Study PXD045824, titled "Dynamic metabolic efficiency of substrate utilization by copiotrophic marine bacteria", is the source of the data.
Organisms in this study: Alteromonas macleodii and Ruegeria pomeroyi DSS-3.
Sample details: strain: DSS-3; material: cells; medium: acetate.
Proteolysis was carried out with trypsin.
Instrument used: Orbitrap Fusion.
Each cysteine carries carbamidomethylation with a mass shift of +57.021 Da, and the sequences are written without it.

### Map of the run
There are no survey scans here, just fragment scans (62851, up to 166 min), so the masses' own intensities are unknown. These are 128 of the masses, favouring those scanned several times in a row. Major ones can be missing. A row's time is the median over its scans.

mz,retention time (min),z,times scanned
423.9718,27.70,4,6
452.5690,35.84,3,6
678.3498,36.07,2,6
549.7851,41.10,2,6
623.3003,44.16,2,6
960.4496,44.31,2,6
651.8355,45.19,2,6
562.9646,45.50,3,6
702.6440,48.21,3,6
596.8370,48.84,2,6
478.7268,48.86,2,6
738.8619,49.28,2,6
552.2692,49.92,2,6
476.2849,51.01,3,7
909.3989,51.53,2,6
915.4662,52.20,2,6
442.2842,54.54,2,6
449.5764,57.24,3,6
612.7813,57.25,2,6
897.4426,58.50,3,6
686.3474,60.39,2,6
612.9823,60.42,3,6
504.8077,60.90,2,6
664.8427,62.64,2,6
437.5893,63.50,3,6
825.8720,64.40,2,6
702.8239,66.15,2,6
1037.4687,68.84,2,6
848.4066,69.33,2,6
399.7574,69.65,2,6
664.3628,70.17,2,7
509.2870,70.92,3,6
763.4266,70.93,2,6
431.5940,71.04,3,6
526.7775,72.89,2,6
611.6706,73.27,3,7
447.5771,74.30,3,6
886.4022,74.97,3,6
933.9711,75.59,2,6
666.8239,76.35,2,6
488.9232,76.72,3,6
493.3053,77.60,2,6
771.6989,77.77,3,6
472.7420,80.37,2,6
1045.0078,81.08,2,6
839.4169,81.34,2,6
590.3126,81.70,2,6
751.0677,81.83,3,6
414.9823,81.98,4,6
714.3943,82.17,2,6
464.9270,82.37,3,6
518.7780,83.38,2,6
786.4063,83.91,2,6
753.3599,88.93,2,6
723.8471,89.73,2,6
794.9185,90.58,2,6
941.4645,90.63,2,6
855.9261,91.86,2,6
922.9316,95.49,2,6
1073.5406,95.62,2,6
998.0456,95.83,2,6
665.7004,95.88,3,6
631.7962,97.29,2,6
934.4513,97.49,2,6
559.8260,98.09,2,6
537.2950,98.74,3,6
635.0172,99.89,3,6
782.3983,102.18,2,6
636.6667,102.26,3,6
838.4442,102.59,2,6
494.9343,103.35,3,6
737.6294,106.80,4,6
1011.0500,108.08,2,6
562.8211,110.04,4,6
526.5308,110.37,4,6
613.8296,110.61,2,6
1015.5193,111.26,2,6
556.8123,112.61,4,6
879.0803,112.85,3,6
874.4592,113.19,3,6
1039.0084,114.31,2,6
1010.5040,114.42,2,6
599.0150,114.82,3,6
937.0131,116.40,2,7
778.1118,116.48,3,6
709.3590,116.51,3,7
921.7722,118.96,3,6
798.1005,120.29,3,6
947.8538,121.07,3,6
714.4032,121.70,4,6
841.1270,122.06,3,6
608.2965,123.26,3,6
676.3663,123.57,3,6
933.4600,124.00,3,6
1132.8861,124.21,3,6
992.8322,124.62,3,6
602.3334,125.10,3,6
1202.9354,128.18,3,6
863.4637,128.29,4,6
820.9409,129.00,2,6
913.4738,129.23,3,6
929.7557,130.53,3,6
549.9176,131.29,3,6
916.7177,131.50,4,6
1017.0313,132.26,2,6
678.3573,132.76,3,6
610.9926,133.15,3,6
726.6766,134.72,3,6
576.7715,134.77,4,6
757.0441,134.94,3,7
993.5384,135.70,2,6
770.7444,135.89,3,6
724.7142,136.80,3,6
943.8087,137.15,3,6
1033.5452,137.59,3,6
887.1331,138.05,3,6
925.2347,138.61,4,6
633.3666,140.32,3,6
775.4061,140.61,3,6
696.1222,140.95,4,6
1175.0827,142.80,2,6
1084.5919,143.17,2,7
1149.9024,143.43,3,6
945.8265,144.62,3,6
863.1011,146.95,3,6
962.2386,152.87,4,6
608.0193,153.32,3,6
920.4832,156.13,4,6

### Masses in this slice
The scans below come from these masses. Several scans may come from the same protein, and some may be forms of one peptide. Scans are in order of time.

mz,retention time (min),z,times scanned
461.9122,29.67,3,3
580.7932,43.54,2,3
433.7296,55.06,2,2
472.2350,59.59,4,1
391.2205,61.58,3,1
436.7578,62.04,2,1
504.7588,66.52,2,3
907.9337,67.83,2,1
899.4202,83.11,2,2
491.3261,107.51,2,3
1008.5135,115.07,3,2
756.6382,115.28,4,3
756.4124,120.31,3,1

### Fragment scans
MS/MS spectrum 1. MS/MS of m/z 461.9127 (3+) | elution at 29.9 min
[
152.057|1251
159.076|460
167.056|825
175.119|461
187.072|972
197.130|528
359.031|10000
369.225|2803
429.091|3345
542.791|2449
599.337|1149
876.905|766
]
Call: GEISEENKKPPR
How sure: 90%
Protein: DNA topoisomerase 1 (topA, Q5LNX4)
Labelled peaks: 159.08 = a2; 175.12 = y1; 187.07 = b2; 369.23 = y3; 542.79 = y9++; 599.34 = y10++

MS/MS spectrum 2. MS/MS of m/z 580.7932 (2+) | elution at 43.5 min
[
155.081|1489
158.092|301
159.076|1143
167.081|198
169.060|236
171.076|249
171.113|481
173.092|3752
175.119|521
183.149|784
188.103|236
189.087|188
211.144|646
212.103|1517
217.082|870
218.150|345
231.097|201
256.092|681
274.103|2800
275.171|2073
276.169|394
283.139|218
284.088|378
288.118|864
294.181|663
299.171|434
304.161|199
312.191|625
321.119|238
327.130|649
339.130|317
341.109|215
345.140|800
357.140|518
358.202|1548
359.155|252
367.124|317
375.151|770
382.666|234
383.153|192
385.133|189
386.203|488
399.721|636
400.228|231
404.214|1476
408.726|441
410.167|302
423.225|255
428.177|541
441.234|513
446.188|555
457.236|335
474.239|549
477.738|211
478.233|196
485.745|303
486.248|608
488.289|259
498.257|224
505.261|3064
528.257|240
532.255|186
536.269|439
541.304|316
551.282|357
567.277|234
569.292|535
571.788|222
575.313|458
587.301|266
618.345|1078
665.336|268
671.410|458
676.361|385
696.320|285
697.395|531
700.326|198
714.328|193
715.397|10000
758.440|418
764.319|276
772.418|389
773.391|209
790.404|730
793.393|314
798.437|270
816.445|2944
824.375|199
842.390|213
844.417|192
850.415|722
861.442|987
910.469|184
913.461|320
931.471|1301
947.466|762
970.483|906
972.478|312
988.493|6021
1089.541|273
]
Call: ATGDTPLTEGAK
How sure: 99%
Protein: DNA topoisomerase 1 (topA, Q5LNX4)
Labelled peaks: 155.08 = b2-H2O; 159.08 = internal-TG; 173.09 = b2; 183.15 = internal-PL-CO; 189.09 = internal-DT-CO; 211.14 = internal-PL; 212.10 = b3-H2O; 217.08 = internal-DT; 218.15 = y2; 231.10 = internal-TE; 256.09 = internal-TGD-H2O; 274.10 = internal-TGD; 275.17 = y3; 288.12 = internal-TEG; 294.18 = internal-TPL-H2O; 312.19 = internal-TPL; 327.13 = b4-H2O; 345.14 = b4; 358.20 = y7++; 359.16 = internal-TEGA; 375.15 = internal-TGDT; 386.20 = y4-H2O; 399.72 = y8-H2O++; 404.21 = y4; 408.73 = y8++; 428.18 = b5-H2O; 441.23 = internal-PLTE; 446.19 = b5; 457.24 = y9-H2O++; 485.75 = y10-H2O++; 498.26 = internal-PLTEG; 505.26 = y5; 536.27 = y11-H2O++; 569.29 = internal-PLTEGA; 571.79 = prec-H2O++; 618.35 = y6; 715.40 = y7; 798.44 = y8-H2O; 816.45 = y8; 913.46 = y9-H2O; 931.47 = y9; 970.48 = y10-H2O; 988.49 = y10; 1089.54 = y11

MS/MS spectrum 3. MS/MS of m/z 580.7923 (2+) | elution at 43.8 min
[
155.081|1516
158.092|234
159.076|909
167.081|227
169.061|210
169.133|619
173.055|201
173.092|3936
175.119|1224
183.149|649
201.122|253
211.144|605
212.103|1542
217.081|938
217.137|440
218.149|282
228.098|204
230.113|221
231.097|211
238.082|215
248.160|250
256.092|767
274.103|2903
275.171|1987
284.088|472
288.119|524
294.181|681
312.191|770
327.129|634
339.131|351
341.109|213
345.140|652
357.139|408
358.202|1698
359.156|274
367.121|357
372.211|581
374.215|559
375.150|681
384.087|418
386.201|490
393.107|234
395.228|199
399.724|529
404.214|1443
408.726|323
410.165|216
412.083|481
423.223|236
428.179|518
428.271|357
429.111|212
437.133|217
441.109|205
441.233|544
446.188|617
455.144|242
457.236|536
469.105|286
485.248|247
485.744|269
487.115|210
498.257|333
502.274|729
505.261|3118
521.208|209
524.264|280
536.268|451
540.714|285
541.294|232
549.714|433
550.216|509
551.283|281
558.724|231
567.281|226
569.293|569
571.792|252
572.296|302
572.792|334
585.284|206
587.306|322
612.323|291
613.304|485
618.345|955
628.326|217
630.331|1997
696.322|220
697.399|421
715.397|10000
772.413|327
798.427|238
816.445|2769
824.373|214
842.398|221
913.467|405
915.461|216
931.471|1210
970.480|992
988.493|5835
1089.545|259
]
Same precursor as scan 2 and at about the same time. Shared peaks include scan 2's y6, y7, y7++, y8, y8++, y9, y10 and y11.
Call: ATGDTPLTEGAK
How sure: 99%
Protein: DNA topoisomerase 1 (topA, Q5LNX4)
Labelled peaks: 155.08 = b2-H2O; 159.08 = internal-TG; 173.06 = internal-GD; 173.09 = b2; 183.15 = internal-PL-CO; 201.12 = y2-NH3; 211.14 = internal-PL; 212.10 = b3-H2O; 217.08 = internal-DT; 218.15 = y2; 230.11 = b3; 231.10 = internal-TE; 256.09 = internal-TGD-H2O; 274.10 = internal-TGD; 275.17 = y3; 288.12 = internal-TEG; 294.18 = internal-TPL-H2O; 312.19 = internal-TPL; 327.13 = b4-H2O; 345.14 = b4; 358.20 = y7++; 359.16 = internal-TEGA; 375.15 = internal-TGDT; 386.20 = y4-H2O; 399.72 = y8-H2O++; 404.21 = y4; 408.73 = y8++; 428.18 = b5-H2O; 441.23 = internal-PLTE; 446.19 = b5; 457.24 = y9-H2O++; 485.74 = y10-H2O++; 498.26 = internal-PLTEG; 505.26 = y5; 536.27 = y11-H2O++; 569.29 = internal-PLTEGA; 571.79 = prec-H2O++; 572.30 = prec-H2O++ 13C; 618.35 = y6; 715.40 = y7; 798.43 = y8-H2O; 816.45 = y8; 913.47 = y9-H2O; 931.47 = y9; 970.48 = y10-H2O; 988.49 = y10; 1089.55 = y11

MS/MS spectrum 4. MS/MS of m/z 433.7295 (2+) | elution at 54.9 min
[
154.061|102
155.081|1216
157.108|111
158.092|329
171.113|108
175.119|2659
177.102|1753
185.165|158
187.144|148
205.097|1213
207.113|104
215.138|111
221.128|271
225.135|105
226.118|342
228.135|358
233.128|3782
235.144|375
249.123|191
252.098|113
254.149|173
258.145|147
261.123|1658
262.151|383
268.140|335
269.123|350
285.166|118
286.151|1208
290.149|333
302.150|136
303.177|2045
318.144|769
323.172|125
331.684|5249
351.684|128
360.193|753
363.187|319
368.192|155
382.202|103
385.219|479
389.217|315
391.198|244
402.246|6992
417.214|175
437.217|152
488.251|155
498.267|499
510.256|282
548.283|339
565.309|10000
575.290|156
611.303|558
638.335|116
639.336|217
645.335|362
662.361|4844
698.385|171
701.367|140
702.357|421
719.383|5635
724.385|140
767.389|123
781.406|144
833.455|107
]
Call: FGPYVQR
How sure: 99%
Protein: DNA topoisomerase 1 (topA, Q5LNX4)
Labelled peaks: 155.08 = internal-GP; 157.11 = y1-H2O; 158.09 = y1-NH3; 175.12 = y1; 177.10 = a2; 205.10 = b2; 228.14 = internal-VQ; 233.13 = internal-PY-CO; 261.12 = internal-PY; 285.17 = y2-H2O; 286.15 = y2-NH3; 302.15 = b3; 303.18 = y2; 318.14 = internal-GPY; 323.17 = y5-NH3++; 331.68 = y5++; 351.68 = y6-NH3++; 360.19 = y6++; 385.22 = y3-NH3; 391.20 = internal-YVQ; 402.25 = y3; 417.21 = internal-GPYV; 488.25 = internal-PYVQ; 548.28 = y4-NH3; 565.31 = y4; 645.34 = y5-NH3; 662.36 = y5; 702.36 = y6-NH3; 719.38 = y6

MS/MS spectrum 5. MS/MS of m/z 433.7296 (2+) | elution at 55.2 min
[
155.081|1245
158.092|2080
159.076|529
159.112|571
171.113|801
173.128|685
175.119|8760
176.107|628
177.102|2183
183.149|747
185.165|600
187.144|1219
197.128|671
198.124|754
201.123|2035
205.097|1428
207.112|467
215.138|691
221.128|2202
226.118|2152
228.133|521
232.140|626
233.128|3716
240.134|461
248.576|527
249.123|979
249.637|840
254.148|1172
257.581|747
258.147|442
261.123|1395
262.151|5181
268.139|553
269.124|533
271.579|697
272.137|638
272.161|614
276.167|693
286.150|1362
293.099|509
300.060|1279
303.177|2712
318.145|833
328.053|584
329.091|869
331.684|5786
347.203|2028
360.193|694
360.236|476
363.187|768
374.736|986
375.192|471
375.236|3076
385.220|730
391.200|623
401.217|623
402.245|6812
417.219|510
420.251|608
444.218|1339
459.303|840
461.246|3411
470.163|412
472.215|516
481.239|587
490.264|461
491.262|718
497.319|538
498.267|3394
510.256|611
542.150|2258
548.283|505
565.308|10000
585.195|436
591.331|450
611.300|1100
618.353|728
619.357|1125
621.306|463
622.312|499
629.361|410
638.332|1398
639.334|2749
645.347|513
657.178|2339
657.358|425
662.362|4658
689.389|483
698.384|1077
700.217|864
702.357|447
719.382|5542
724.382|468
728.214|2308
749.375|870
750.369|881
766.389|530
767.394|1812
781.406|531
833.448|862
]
The same precursor as scan 4 and at about the same time. Recurring here: that scan's y1, y2, y3, y4, y5, y5++, y6 and y6++.
Call: FGPYVQR
How sure: 99%
Protein: DNA topoisomerase 1 (topA, Q5LNX4)
Labelled peaks: 158.09 = y1-NH3; 175.12 = y1; 177.10 = a2; 205.10 = b2; 286.15 = y2-NH3; 303.18 = y2; 318.15 = internal-GPY; 331.68 = y5++; 360.19 = y6++; 385.22 = y3-NH3; 402.25 = y3; 548.28 = y4-NH3; 565.31 = y4; 662.36 = y5; 702.36 = y6-NH3; 719.38 = y6

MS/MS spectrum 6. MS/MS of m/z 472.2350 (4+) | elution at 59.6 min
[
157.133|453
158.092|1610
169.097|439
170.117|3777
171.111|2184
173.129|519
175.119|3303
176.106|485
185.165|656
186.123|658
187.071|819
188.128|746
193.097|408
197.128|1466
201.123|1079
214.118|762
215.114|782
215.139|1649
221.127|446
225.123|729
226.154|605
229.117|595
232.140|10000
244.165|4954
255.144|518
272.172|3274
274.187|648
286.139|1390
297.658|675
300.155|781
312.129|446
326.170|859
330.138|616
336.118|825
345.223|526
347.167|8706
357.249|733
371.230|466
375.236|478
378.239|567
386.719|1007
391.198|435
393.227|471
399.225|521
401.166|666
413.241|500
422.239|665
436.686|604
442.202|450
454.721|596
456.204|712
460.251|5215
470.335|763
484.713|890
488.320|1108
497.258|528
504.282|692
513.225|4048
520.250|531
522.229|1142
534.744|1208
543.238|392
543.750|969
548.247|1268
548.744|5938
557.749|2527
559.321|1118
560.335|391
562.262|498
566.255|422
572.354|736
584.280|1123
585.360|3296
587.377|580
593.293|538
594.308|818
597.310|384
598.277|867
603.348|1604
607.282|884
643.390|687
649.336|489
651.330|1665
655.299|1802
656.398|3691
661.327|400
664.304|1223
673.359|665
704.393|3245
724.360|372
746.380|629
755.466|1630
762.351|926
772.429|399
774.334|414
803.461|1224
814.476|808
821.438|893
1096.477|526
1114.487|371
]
Call: ELGEHPEHGGAVNVLDGR
How sure: 99%
Protein: DNA topoisomerase 1 (topA, Q5LNX4)
Labelled peaks: 158.09 = y1-NH3; 171.11 = internal-LG; 175.12 = y1; 186.12 = internal-VN-CO; 187.07 = internal-GE; 201.12 = internal-LD-CO; 214.12 = internal-VN; 215.11 = y2-NH3; 215.14 = a2; 225.12 = b2-H2O; 229.12 = internal-LD; 232.14 = y2; 286.14 = internal-LDG; 300.16 = b3; 330.14 = y3-NH3; 347.17 = y3; 386.72 = y7++; 422.24 = y8++; 456.20 = b8-H2O++; 460.25 = y4; 484.71 = b9-H2O++; 513.23 = b10-H2O++; 522.23 = b10++; 548.25 = b5-H2O; 548.74 = b11-H2O++; 557.75 = b11++; 559.32 = y5; 566.26 = b5; 598.28 = b12-H2O++; 607.28 = b12++; 655.30 = b13-H2O++; 664.30 = b13++; 673.36 = y6; 772.43 = y7; 774.33 = b7-H2O; 1096.48 = b11-H2O; 1114.49 = b11

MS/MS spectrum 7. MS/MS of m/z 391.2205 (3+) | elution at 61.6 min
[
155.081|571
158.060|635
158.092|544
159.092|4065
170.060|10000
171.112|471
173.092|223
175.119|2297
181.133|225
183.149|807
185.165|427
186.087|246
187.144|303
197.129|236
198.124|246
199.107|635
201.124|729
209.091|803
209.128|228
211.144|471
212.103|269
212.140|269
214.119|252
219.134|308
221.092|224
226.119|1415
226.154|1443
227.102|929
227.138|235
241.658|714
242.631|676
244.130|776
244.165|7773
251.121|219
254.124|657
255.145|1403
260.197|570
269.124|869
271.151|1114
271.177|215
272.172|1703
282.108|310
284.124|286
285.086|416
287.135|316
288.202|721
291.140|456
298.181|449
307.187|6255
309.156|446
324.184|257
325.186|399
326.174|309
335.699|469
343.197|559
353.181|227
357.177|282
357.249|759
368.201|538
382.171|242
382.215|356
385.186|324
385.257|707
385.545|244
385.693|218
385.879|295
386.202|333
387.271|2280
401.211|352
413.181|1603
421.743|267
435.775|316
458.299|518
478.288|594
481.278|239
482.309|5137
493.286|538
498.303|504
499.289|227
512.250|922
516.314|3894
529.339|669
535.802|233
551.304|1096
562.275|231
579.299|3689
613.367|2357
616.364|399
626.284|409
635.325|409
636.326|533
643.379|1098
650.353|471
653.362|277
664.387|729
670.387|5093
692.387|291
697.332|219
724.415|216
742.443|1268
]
Call: WDKVNATLPK
How sure: 99%
Protein: DNA topoisomerase 1 (topA, Q5LNX4)
Labelled peaks: 159.09 = Imm-W; 226.15 = y2-H2O; 227.14 = y2-NH3; 244.17 = y2; 269.12 = internal-NAT-H2O; 287.14 = internal-NAT; 343.20 = internal-DKV; 357.25 = y3; 385.55 = prec-NH3+++; 385.88 = prec-NH3+++ 13C; 386.20 = internal-VNAT; 413.18 = b3-NH3; 435.78 = y8++; 458.30 = y4; 493.29 = y9++; 512.25 = b4-NH3; 529.34 = y5; 626.28 = b5-NH3; 643.38 = y6; 697.33 = b6-NH3; 742.44 = y7

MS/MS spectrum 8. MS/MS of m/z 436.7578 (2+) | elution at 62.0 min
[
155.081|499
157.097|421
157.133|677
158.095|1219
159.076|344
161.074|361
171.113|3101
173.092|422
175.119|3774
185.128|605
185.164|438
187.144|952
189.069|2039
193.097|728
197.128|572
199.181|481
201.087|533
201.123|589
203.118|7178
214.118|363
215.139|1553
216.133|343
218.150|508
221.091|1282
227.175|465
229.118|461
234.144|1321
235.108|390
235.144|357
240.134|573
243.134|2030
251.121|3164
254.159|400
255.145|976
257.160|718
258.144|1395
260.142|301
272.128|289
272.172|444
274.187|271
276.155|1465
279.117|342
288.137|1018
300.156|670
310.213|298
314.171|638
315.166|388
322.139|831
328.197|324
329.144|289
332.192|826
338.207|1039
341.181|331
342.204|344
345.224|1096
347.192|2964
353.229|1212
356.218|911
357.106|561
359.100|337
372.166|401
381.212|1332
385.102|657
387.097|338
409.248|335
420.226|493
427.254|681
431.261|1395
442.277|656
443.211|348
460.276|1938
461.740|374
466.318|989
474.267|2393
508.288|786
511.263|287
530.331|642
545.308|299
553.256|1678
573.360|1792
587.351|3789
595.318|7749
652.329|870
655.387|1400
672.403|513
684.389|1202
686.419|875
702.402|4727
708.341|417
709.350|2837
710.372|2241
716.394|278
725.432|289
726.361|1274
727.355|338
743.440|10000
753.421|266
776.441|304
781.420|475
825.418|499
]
Call: AVELLAEK
How sure: 99%
Protein: DNA topoisomerase 1 (topA, Q5LNX4)
Labelled peaks: 171.11 = b2; 258.14 = y2-H2O; 276.16 = y2; 300.16 = b3; 347.19 = y3; 460.28 = y4; 573.36 = y5; 684.39 = y6-H2O; 702.40 = y6

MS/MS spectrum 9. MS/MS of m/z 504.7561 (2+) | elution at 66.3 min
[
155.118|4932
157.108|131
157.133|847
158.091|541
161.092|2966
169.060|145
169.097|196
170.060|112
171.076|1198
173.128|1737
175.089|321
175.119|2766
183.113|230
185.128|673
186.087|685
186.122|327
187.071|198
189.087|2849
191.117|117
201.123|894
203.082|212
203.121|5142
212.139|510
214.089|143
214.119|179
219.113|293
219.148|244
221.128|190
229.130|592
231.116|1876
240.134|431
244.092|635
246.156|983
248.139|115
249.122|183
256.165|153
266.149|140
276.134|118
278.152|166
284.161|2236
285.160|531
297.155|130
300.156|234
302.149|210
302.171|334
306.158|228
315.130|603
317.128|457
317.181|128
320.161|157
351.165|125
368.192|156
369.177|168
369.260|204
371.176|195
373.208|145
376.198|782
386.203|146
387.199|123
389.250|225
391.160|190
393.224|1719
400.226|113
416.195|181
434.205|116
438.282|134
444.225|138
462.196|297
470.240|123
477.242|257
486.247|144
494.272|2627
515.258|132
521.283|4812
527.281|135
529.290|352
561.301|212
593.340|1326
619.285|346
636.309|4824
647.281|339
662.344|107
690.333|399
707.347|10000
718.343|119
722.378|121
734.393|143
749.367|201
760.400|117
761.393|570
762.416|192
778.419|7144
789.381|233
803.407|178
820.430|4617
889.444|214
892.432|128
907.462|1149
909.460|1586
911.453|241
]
Call: TSLADQFAR
How sure: 90%
Protein: DNA topoisomerase 1 (topA, Q5LNX4)
Labelled peaks: 157.11 = y1-H2O; 157.13 = internal-LA-CO; 158.09 = y1-NH3; 161.09 = a2; 171.08 = b2-H2O; 173.13 = internal-SL-CO; 175.12 = y1; 183.11 = internal-SL-H2O; 185.13 = internal-LA; 187.07 = internal-AD; 189.09 = b2; 191.12 = internal-FA-CO; 201.12 = internal-SL; 219.11 = internal-FA; 229.13 = y2-NH3; 244.09 = internal-DQ; 246.16 = y2; 248.14 = internal-QF-CO; 276.13 = internal-QF; 284.16 = b3-H2O; 300.16 = internal-LAD; 302.17 = b3; 315.13 = internal-ADQ; 373.21 = b4; 376.20 = y3-NH3; 391.16 = internal-DQF; 393.22 = y3; 462.20 = internal-ADQF; 521.28 = y4; 619.29 = y5-NH3; 636.31 = y5; 707.35 = y6; 803.41 = y7-NH3; 820.43 = y7; 889.44 = y8-H2O; 907.46 = y8
Another precursor seems to contribute: VMANVTFAR [z=2] - 231.12 = b2; 416.20 = b4; 494.27 = y4; 593.34 = y5; 778.42 = y7; 909.46 = y8

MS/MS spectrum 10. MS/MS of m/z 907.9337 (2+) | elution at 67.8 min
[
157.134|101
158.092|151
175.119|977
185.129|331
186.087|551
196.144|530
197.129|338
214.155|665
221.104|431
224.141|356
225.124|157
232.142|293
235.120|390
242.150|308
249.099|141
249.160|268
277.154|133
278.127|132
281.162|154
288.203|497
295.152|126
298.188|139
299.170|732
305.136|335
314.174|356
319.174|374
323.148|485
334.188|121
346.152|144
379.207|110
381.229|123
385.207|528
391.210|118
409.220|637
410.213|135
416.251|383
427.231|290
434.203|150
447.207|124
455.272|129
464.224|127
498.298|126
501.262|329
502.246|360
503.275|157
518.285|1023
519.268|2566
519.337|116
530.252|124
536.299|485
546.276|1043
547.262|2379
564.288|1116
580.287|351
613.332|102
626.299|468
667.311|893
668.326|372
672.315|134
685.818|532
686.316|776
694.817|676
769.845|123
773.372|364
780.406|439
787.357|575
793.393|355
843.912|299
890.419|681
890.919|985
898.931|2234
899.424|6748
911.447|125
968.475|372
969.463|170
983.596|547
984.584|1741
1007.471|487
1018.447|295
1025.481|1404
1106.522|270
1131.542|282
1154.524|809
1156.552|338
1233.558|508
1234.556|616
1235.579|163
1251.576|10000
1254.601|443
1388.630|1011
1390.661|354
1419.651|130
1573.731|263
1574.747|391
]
Call: QIGQHPEGGMISSNFGR
How sure: 99%
Protein: DNA topoisomerase 1 (topA, Q5LNX4)
Labelled peaks: 158.09 = y1-NH3; 175.12 = y1; 186.09 = internal-GQ; 214.16 = a2; 224.14 = b2-H2O; 225.12 = b2-NH3; 232.14 = y2; 235.12 = internal-HP; 242.15 = b2; 281.16 = b3-H2O; 299.17 = b3; 323.15 = internal-GQH; 379.21 = y3; 409.22 = b4-H2O; 427.23 = b4; 546.28 = b5-H2O; 547.26 = b5-NH3; 564.29 = b5; 580.29 = y5; 626.30 = y12++; 667.31 = y6; 685.82 = y13-H2O++; 686.32 = y13-NH3++; 694.82 = y13++; 773.37 = b7-NH3; 780.41 = y7; 787.36 = y15++; 843.91 = y16++; 898.93 = prec-H2O++; 899.42 = prec-NH3++; 911.45 = y8; 968.48 = y9; 1007.47 = y10-H2O; 1018.45 = b10-NH3; 1025.48 = y10; 1131.54 = b11-NH3; 1154.52 = y11; 1233.56 = y12-H2O; 1234.56 = y12-NH3; 1235.58 = b12; 1251.58 = y12; 1388.63 = y13; 1419.65 = b14-NH3; 1573.73 = y15; 1574.75 = y15 13C

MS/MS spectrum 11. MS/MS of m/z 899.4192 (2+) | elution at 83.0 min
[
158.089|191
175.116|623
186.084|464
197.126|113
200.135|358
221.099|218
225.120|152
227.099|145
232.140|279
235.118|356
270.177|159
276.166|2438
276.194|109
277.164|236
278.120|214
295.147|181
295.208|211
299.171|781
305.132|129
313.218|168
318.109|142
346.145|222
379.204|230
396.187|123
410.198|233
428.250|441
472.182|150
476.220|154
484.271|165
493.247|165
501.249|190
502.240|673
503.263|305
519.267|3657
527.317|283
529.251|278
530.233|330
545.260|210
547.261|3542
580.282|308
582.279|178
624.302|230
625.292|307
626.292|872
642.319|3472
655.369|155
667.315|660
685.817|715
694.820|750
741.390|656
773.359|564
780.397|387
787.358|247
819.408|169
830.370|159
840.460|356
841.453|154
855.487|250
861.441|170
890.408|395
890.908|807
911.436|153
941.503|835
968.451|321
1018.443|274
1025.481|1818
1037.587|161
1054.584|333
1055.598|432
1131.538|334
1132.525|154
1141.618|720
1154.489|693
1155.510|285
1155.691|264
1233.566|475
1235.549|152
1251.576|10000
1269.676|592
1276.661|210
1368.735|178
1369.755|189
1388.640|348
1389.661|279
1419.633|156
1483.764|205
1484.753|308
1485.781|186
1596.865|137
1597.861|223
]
Compared with scan 10, this peptide measures about 17.03 Da lighter. Shared peaks include that scan's y7, y8, y10, y12, y12++, y13, y13++ and y15++. Shifted by that mass: scan 10's b2 to 225.12, b4 to 410.20, b5 to 547.26.
Call: (pyro)-QIGQHPEGGMISSNFGR
How sure: 99%
Protein: DNA topoisomerase 1 (topA, Q5LNX4)
Labelled peaks: 158.09 = y1-NH3; 175.12 = y1; 197.13 = a2; 225.12 = b2; 232.14 = y2; 235.12 = internal-HP; 299.17 = internal-IGQ; 379.20 = y3; 410.20 = b4; 472.18 = internal-PEGGM; 476.22 = y4-NH3; 493.25 = y4; 519.27 = a5; 529.25 = b5-H2O; 530.23 = b5-NH3; 547.26 = b5; 580.28 = y5; 626.29 = y12++; 667.32 = y6; 685.82 = y13-H2O++; 694.82 = y13++; 773.36 = b7; 780.40 = y7; 787.36 = y15++; 830.37 = b8; 890.41 = prec-H2O++; 890.91 = prec-NH3++; 911.44 = y8; 968.45 = y9; 1018.44 = b10; 1025.48 = y10; 1131.54 = b11; 1233.57 = y12-H2O; 1251.58 = y12; 1388.64 = y13; 1419.63 = b14
Another precursor seems to contribute: AKLDVQSLTVVPPGDTR [z=2] - 276.17 = y2; 428.25 = b4; 527.32 = b5; 642.32 = y6; 741.39 = y7; 840.46 = y8; 855.49 = b8; 941.50 = y9; 1054.58 = y10; 1141.62 = y11; 1269.68 = y12; 1368.74 = y13; 1483.76 = y14

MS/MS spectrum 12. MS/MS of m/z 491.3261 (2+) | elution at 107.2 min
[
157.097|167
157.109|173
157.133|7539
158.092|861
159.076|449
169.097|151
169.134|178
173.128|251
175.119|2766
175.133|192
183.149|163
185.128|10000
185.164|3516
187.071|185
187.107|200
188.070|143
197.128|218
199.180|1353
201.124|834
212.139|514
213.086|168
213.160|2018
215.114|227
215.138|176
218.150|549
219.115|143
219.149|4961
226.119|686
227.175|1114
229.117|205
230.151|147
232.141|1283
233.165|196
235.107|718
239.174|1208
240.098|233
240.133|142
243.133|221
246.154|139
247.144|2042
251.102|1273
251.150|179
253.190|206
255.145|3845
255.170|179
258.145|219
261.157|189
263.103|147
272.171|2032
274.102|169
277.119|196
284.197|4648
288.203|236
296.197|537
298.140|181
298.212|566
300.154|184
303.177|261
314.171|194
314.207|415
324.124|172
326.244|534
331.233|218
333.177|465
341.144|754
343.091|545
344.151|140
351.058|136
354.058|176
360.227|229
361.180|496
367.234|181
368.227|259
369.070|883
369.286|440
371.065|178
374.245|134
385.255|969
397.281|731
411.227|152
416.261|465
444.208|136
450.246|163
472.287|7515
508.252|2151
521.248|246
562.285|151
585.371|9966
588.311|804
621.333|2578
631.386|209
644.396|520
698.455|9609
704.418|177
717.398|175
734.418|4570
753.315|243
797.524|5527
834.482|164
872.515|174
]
Call: ALVLLSLPR
How sure: 99%
Protein: DNA topoisomerase 1 (topA, Q5LNX4)
Labelled peaks: 157.11 = y1-H2O; 157.13 = a2; 158.09 = y1-NH3; 173.13 = internal-LS-CO; 175.12 = y1; 185.13 = b2; 185.16 = internal-LV-CO; 199.18 = internal-LL-CO; 201.12 = internal-LS; 213.16 = internal-LV; 227.18 = internal-LL; 255.15 = y2-NH3; 272.17 = y2; 284.20 = b3; 296.20 = internal-LLS-H2O; 314.21 = internal-LLS; 326.24 = internal-LVL; 368.23 = y3-NH3; 369.29 = a4; 385.26 = y3; 397.28 = b4; 472.29 = y4; 585.37 = y5; 698.46 = y6; 797.52 = y7

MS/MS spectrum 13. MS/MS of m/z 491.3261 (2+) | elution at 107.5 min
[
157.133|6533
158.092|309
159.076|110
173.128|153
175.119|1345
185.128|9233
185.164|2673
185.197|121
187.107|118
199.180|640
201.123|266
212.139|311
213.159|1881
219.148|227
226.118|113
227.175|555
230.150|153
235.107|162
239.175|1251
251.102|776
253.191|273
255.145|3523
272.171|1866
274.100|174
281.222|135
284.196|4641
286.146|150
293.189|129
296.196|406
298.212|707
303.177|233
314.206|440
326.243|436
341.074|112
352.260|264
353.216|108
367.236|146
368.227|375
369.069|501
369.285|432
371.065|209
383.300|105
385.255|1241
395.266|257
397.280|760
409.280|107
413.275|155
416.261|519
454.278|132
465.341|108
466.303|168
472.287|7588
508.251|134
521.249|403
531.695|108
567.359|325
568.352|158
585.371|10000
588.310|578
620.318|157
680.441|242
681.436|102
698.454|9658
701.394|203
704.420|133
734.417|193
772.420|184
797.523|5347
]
Same precursor as scan 12 and at about the same time. Shared peaks include scan 12's b4, y1, y2, y3, y4, y5, y6 and y7.
Call: ALVLLSLPR
How sure: 99%
Protein: DNA topoisomerase 1 (topA, Q5LNX4)
Labelled peaks: 157.13 = a2; 158.09 = y1-NH3; 173.13 = internal-LS-CO; 175.12 = y1; 185.13 = b2; 185.16 = internal-LV-CO; 199.18 = internal-LL-CO; 201.12 = internal-LS; 213.16 = internal-LV; 227.18 = internal-LL; 255.15 = y2-NH3; 272.17 = y2; 284.20 = b3; 293.19 = y5++; 296.20 = internal-LLS-H2O; 314.21 = internal-LLS; 326.24 = internal-LVL; 368.23 = y3-NH3; 369.29 = a4; 385.26 = y3; 397.28 = b4; 413.28 = internal-VLLS; 454.28 = y4-H2O; 472.29 = y4; 567.36 = y5-H2O; 585.37 = y5; 680.44 = y6-H2O; 698.45 = y6; 797.52 = y7

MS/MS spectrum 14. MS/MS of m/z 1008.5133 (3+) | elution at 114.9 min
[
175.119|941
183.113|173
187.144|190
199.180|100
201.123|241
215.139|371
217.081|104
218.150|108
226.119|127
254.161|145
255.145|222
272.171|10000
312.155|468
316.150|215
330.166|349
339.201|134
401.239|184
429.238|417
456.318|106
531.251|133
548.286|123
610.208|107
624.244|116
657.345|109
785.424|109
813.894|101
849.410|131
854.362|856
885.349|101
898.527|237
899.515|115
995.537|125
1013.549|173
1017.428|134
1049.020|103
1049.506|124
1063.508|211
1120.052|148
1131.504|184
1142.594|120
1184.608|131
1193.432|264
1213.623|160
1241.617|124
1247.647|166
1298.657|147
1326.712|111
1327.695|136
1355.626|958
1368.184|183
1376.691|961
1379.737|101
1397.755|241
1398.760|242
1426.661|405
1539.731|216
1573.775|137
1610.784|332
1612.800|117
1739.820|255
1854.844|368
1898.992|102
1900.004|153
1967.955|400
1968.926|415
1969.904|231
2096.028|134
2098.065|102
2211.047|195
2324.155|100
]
Call: ISEVLDKLDEALAPQLYPPREDGSDPR
How sure: 99%
Protein: DNA topoisomerase 1 (topA, Q5LNX4)
Labelled peaks: 175.12 = y1; 183.11 = b2-H2O; 201.12 = b2; 217.08 = internal-SE; 226.12 = internal-PQ; 254.16 = y2-H2O; 255.15 = y2-NH3; 272.17 = y2; 312.16 = b3-H2O; 316.15 = internal-SEV; 330.17 = b3; 339.20 = internal-PQL; 401.24 = a4; 429.24 = b4; 531.25 = y5; 657.35 = b6; 813.89 = y14++; 849.41 = y15++; 898.53 = b8; 995.54 = b9-H2O; 1013.55 = b9; 1063.51 = y19++; 1120.05 = y20++; 1142.59 = b10; 1213.62 = b11; 1241.62 = y22++; 1326.71 = b12; 1368.18 = b25-NH3++; 1376.69 = b25++; 1379.74 = b13-H2O; 1397.76 = b13; 1398.76 = b13 13C; 1898.99 = b17; 1900.00 = b17 13C

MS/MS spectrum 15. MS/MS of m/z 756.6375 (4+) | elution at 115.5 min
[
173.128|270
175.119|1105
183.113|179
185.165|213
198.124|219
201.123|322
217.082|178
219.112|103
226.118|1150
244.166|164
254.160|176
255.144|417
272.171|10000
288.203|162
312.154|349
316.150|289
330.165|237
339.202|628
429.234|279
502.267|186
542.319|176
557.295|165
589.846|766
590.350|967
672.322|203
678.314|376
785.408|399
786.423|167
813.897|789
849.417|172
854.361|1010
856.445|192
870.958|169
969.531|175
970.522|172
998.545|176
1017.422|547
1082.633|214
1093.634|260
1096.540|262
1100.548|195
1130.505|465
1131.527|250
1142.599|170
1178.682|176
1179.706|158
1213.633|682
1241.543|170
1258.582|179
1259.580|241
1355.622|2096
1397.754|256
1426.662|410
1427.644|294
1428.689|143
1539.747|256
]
Same neutral mass as scan 14, in a different charge state. Recurring here: that scan's b4, b10, b11, b13, y1, y2, y14++ and y15++.
Call: ISEVLDKLDEALAPQLYPPREDGSDPR
How sure: 90%
Protein: DNA topoisomerase 1 (topA, Q5LNX4)
Labelled peaks: 173.13 = a2; 175.12 = y1; 183.11 = b2-H2O; 198.12 = internal-PQ-CO; 201.12 = b2; 217.08 = internal-SE; 226.12 = internal-PQ; 254.16 = y2-H2O; 255.14 = y2-NH3; 272.17 = y2; 312.15 = b3-H2O; 316.15 = internal-SEV; 330.17 = b3; 339.20 = internal-PQL; 429.23 = b4; 502.27 = internal-PQLY; 542.32 = b5; 813.90 = y14++; 849.42 = y15++; 998.55 = b18++; 1142.60 = b10; 1213.63 = b11; 1397.75 = b13

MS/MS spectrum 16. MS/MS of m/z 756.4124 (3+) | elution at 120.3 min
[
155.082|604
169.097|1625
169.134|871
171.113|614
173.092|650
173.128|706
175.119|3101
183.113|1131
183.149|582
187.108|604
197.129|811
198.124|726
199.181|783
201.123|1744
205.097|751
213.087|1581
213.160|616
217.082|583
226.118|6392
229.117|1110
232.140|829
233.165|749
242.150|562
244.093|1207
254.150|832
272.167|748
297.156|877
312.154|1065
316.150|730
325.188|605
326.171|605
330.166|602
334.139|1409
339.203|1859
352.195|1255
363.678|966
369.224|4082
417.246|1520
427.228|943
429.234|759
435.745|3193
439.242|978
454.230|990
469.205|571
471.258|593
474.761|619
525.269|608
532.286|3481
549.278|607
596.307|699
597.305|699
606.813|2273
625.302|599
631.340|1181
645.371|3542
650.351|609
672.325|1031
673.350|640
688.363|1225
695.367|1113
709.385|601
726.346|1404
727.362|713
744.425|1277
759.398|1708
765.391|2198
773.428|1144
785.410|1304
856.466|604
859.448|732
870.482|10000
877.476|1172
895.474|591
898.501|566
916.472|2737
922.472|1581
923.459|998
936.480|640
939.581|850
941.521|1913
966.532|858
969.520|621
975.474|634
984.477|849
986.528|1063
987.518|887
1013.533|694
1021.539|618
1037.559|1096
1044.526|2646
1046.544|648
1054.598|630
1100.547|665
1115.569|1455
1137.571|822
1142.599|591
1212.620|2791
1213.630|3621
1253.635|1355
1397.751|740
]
Against scan 14, this peptide measures about 756.30 Da lighter. The peaks in common include that scan's b2, b3, b4, b10, b11, b13 and y1. Moved by the same mass, divided by the ion's charge: that scan's y14++ to 435.75 (y7++ here), y15++ to 471.26 (y8++ here).
Call: ISEVLDKLDEALAPQLYPPR
How sure: 99%
Protein: DNA topoisomerase 1 (topA, Q5LNX4)
Labelled peaks: 173.13 = a2; 175.12 = y1; 183.11 = b2-H2O; 201.12 = b2; 297.16 = internal-APQ; 312.15 = b3-H2O; 316.15 = internal-SEV; 330.17 = b3; 339.20 = internal-PQL; 352.20 = y3-NH3; 369.22 = y3; 427.23 = y7-NH3++; 429.23 = b4; 435.75 = y7++; 471.26 = y8++; 532.29 = y4; 645.37 = y5; 773.43 = y6; 870.48 = y7; 941.52 = y8; 1054.60 = y9; 1142.60 = b10; 1213.63 = b11; 1397.75 = b13

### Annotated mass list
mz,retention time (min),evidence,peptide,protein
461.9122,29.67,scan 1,GEISEENKKPPR,topA
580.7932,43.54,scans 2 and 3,ATGDTPLTEGAK,topA
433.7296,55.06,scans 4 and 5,FGPYVQR,topA
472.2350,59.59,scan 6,ELGEHPEHGGAVNVLDGR,topA
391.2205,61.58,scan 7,WDKVNATLPK,topA
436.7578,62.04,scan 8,AVELLAEK,topA
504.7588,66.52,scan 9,TSLADQFAR,topA
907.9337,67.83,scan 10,QIGQHPEGGMISSNFGR,topA
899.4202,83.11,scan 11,(pyro)-QIGQHPEGGMISSNFGR,topA
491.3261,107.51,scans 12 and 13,ALVLLSLPR,topA
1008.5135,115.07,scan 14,ISEVLDKLDEALAPQLYPPREDGSDPR,topA
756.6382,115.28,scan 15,ISEVLDKLDEALAPQLYPPREDGSDPR,topA
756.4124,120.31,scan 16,ISEVLDKLDEALAPQLYPPR,topA

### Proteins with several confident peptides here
- Scans 1, 2, 3, 4, 5, 6, 7, 8, 9, 10, 11, 12, 13, 14, 15 and 16: 11 peptides of DNA topoisomerase 1 (topA, Q5LNX4). These scans cover residues 447-467, 599-625, 687-705, 722-747, 781-788, 805-822 and 829-838 of its 880 residues.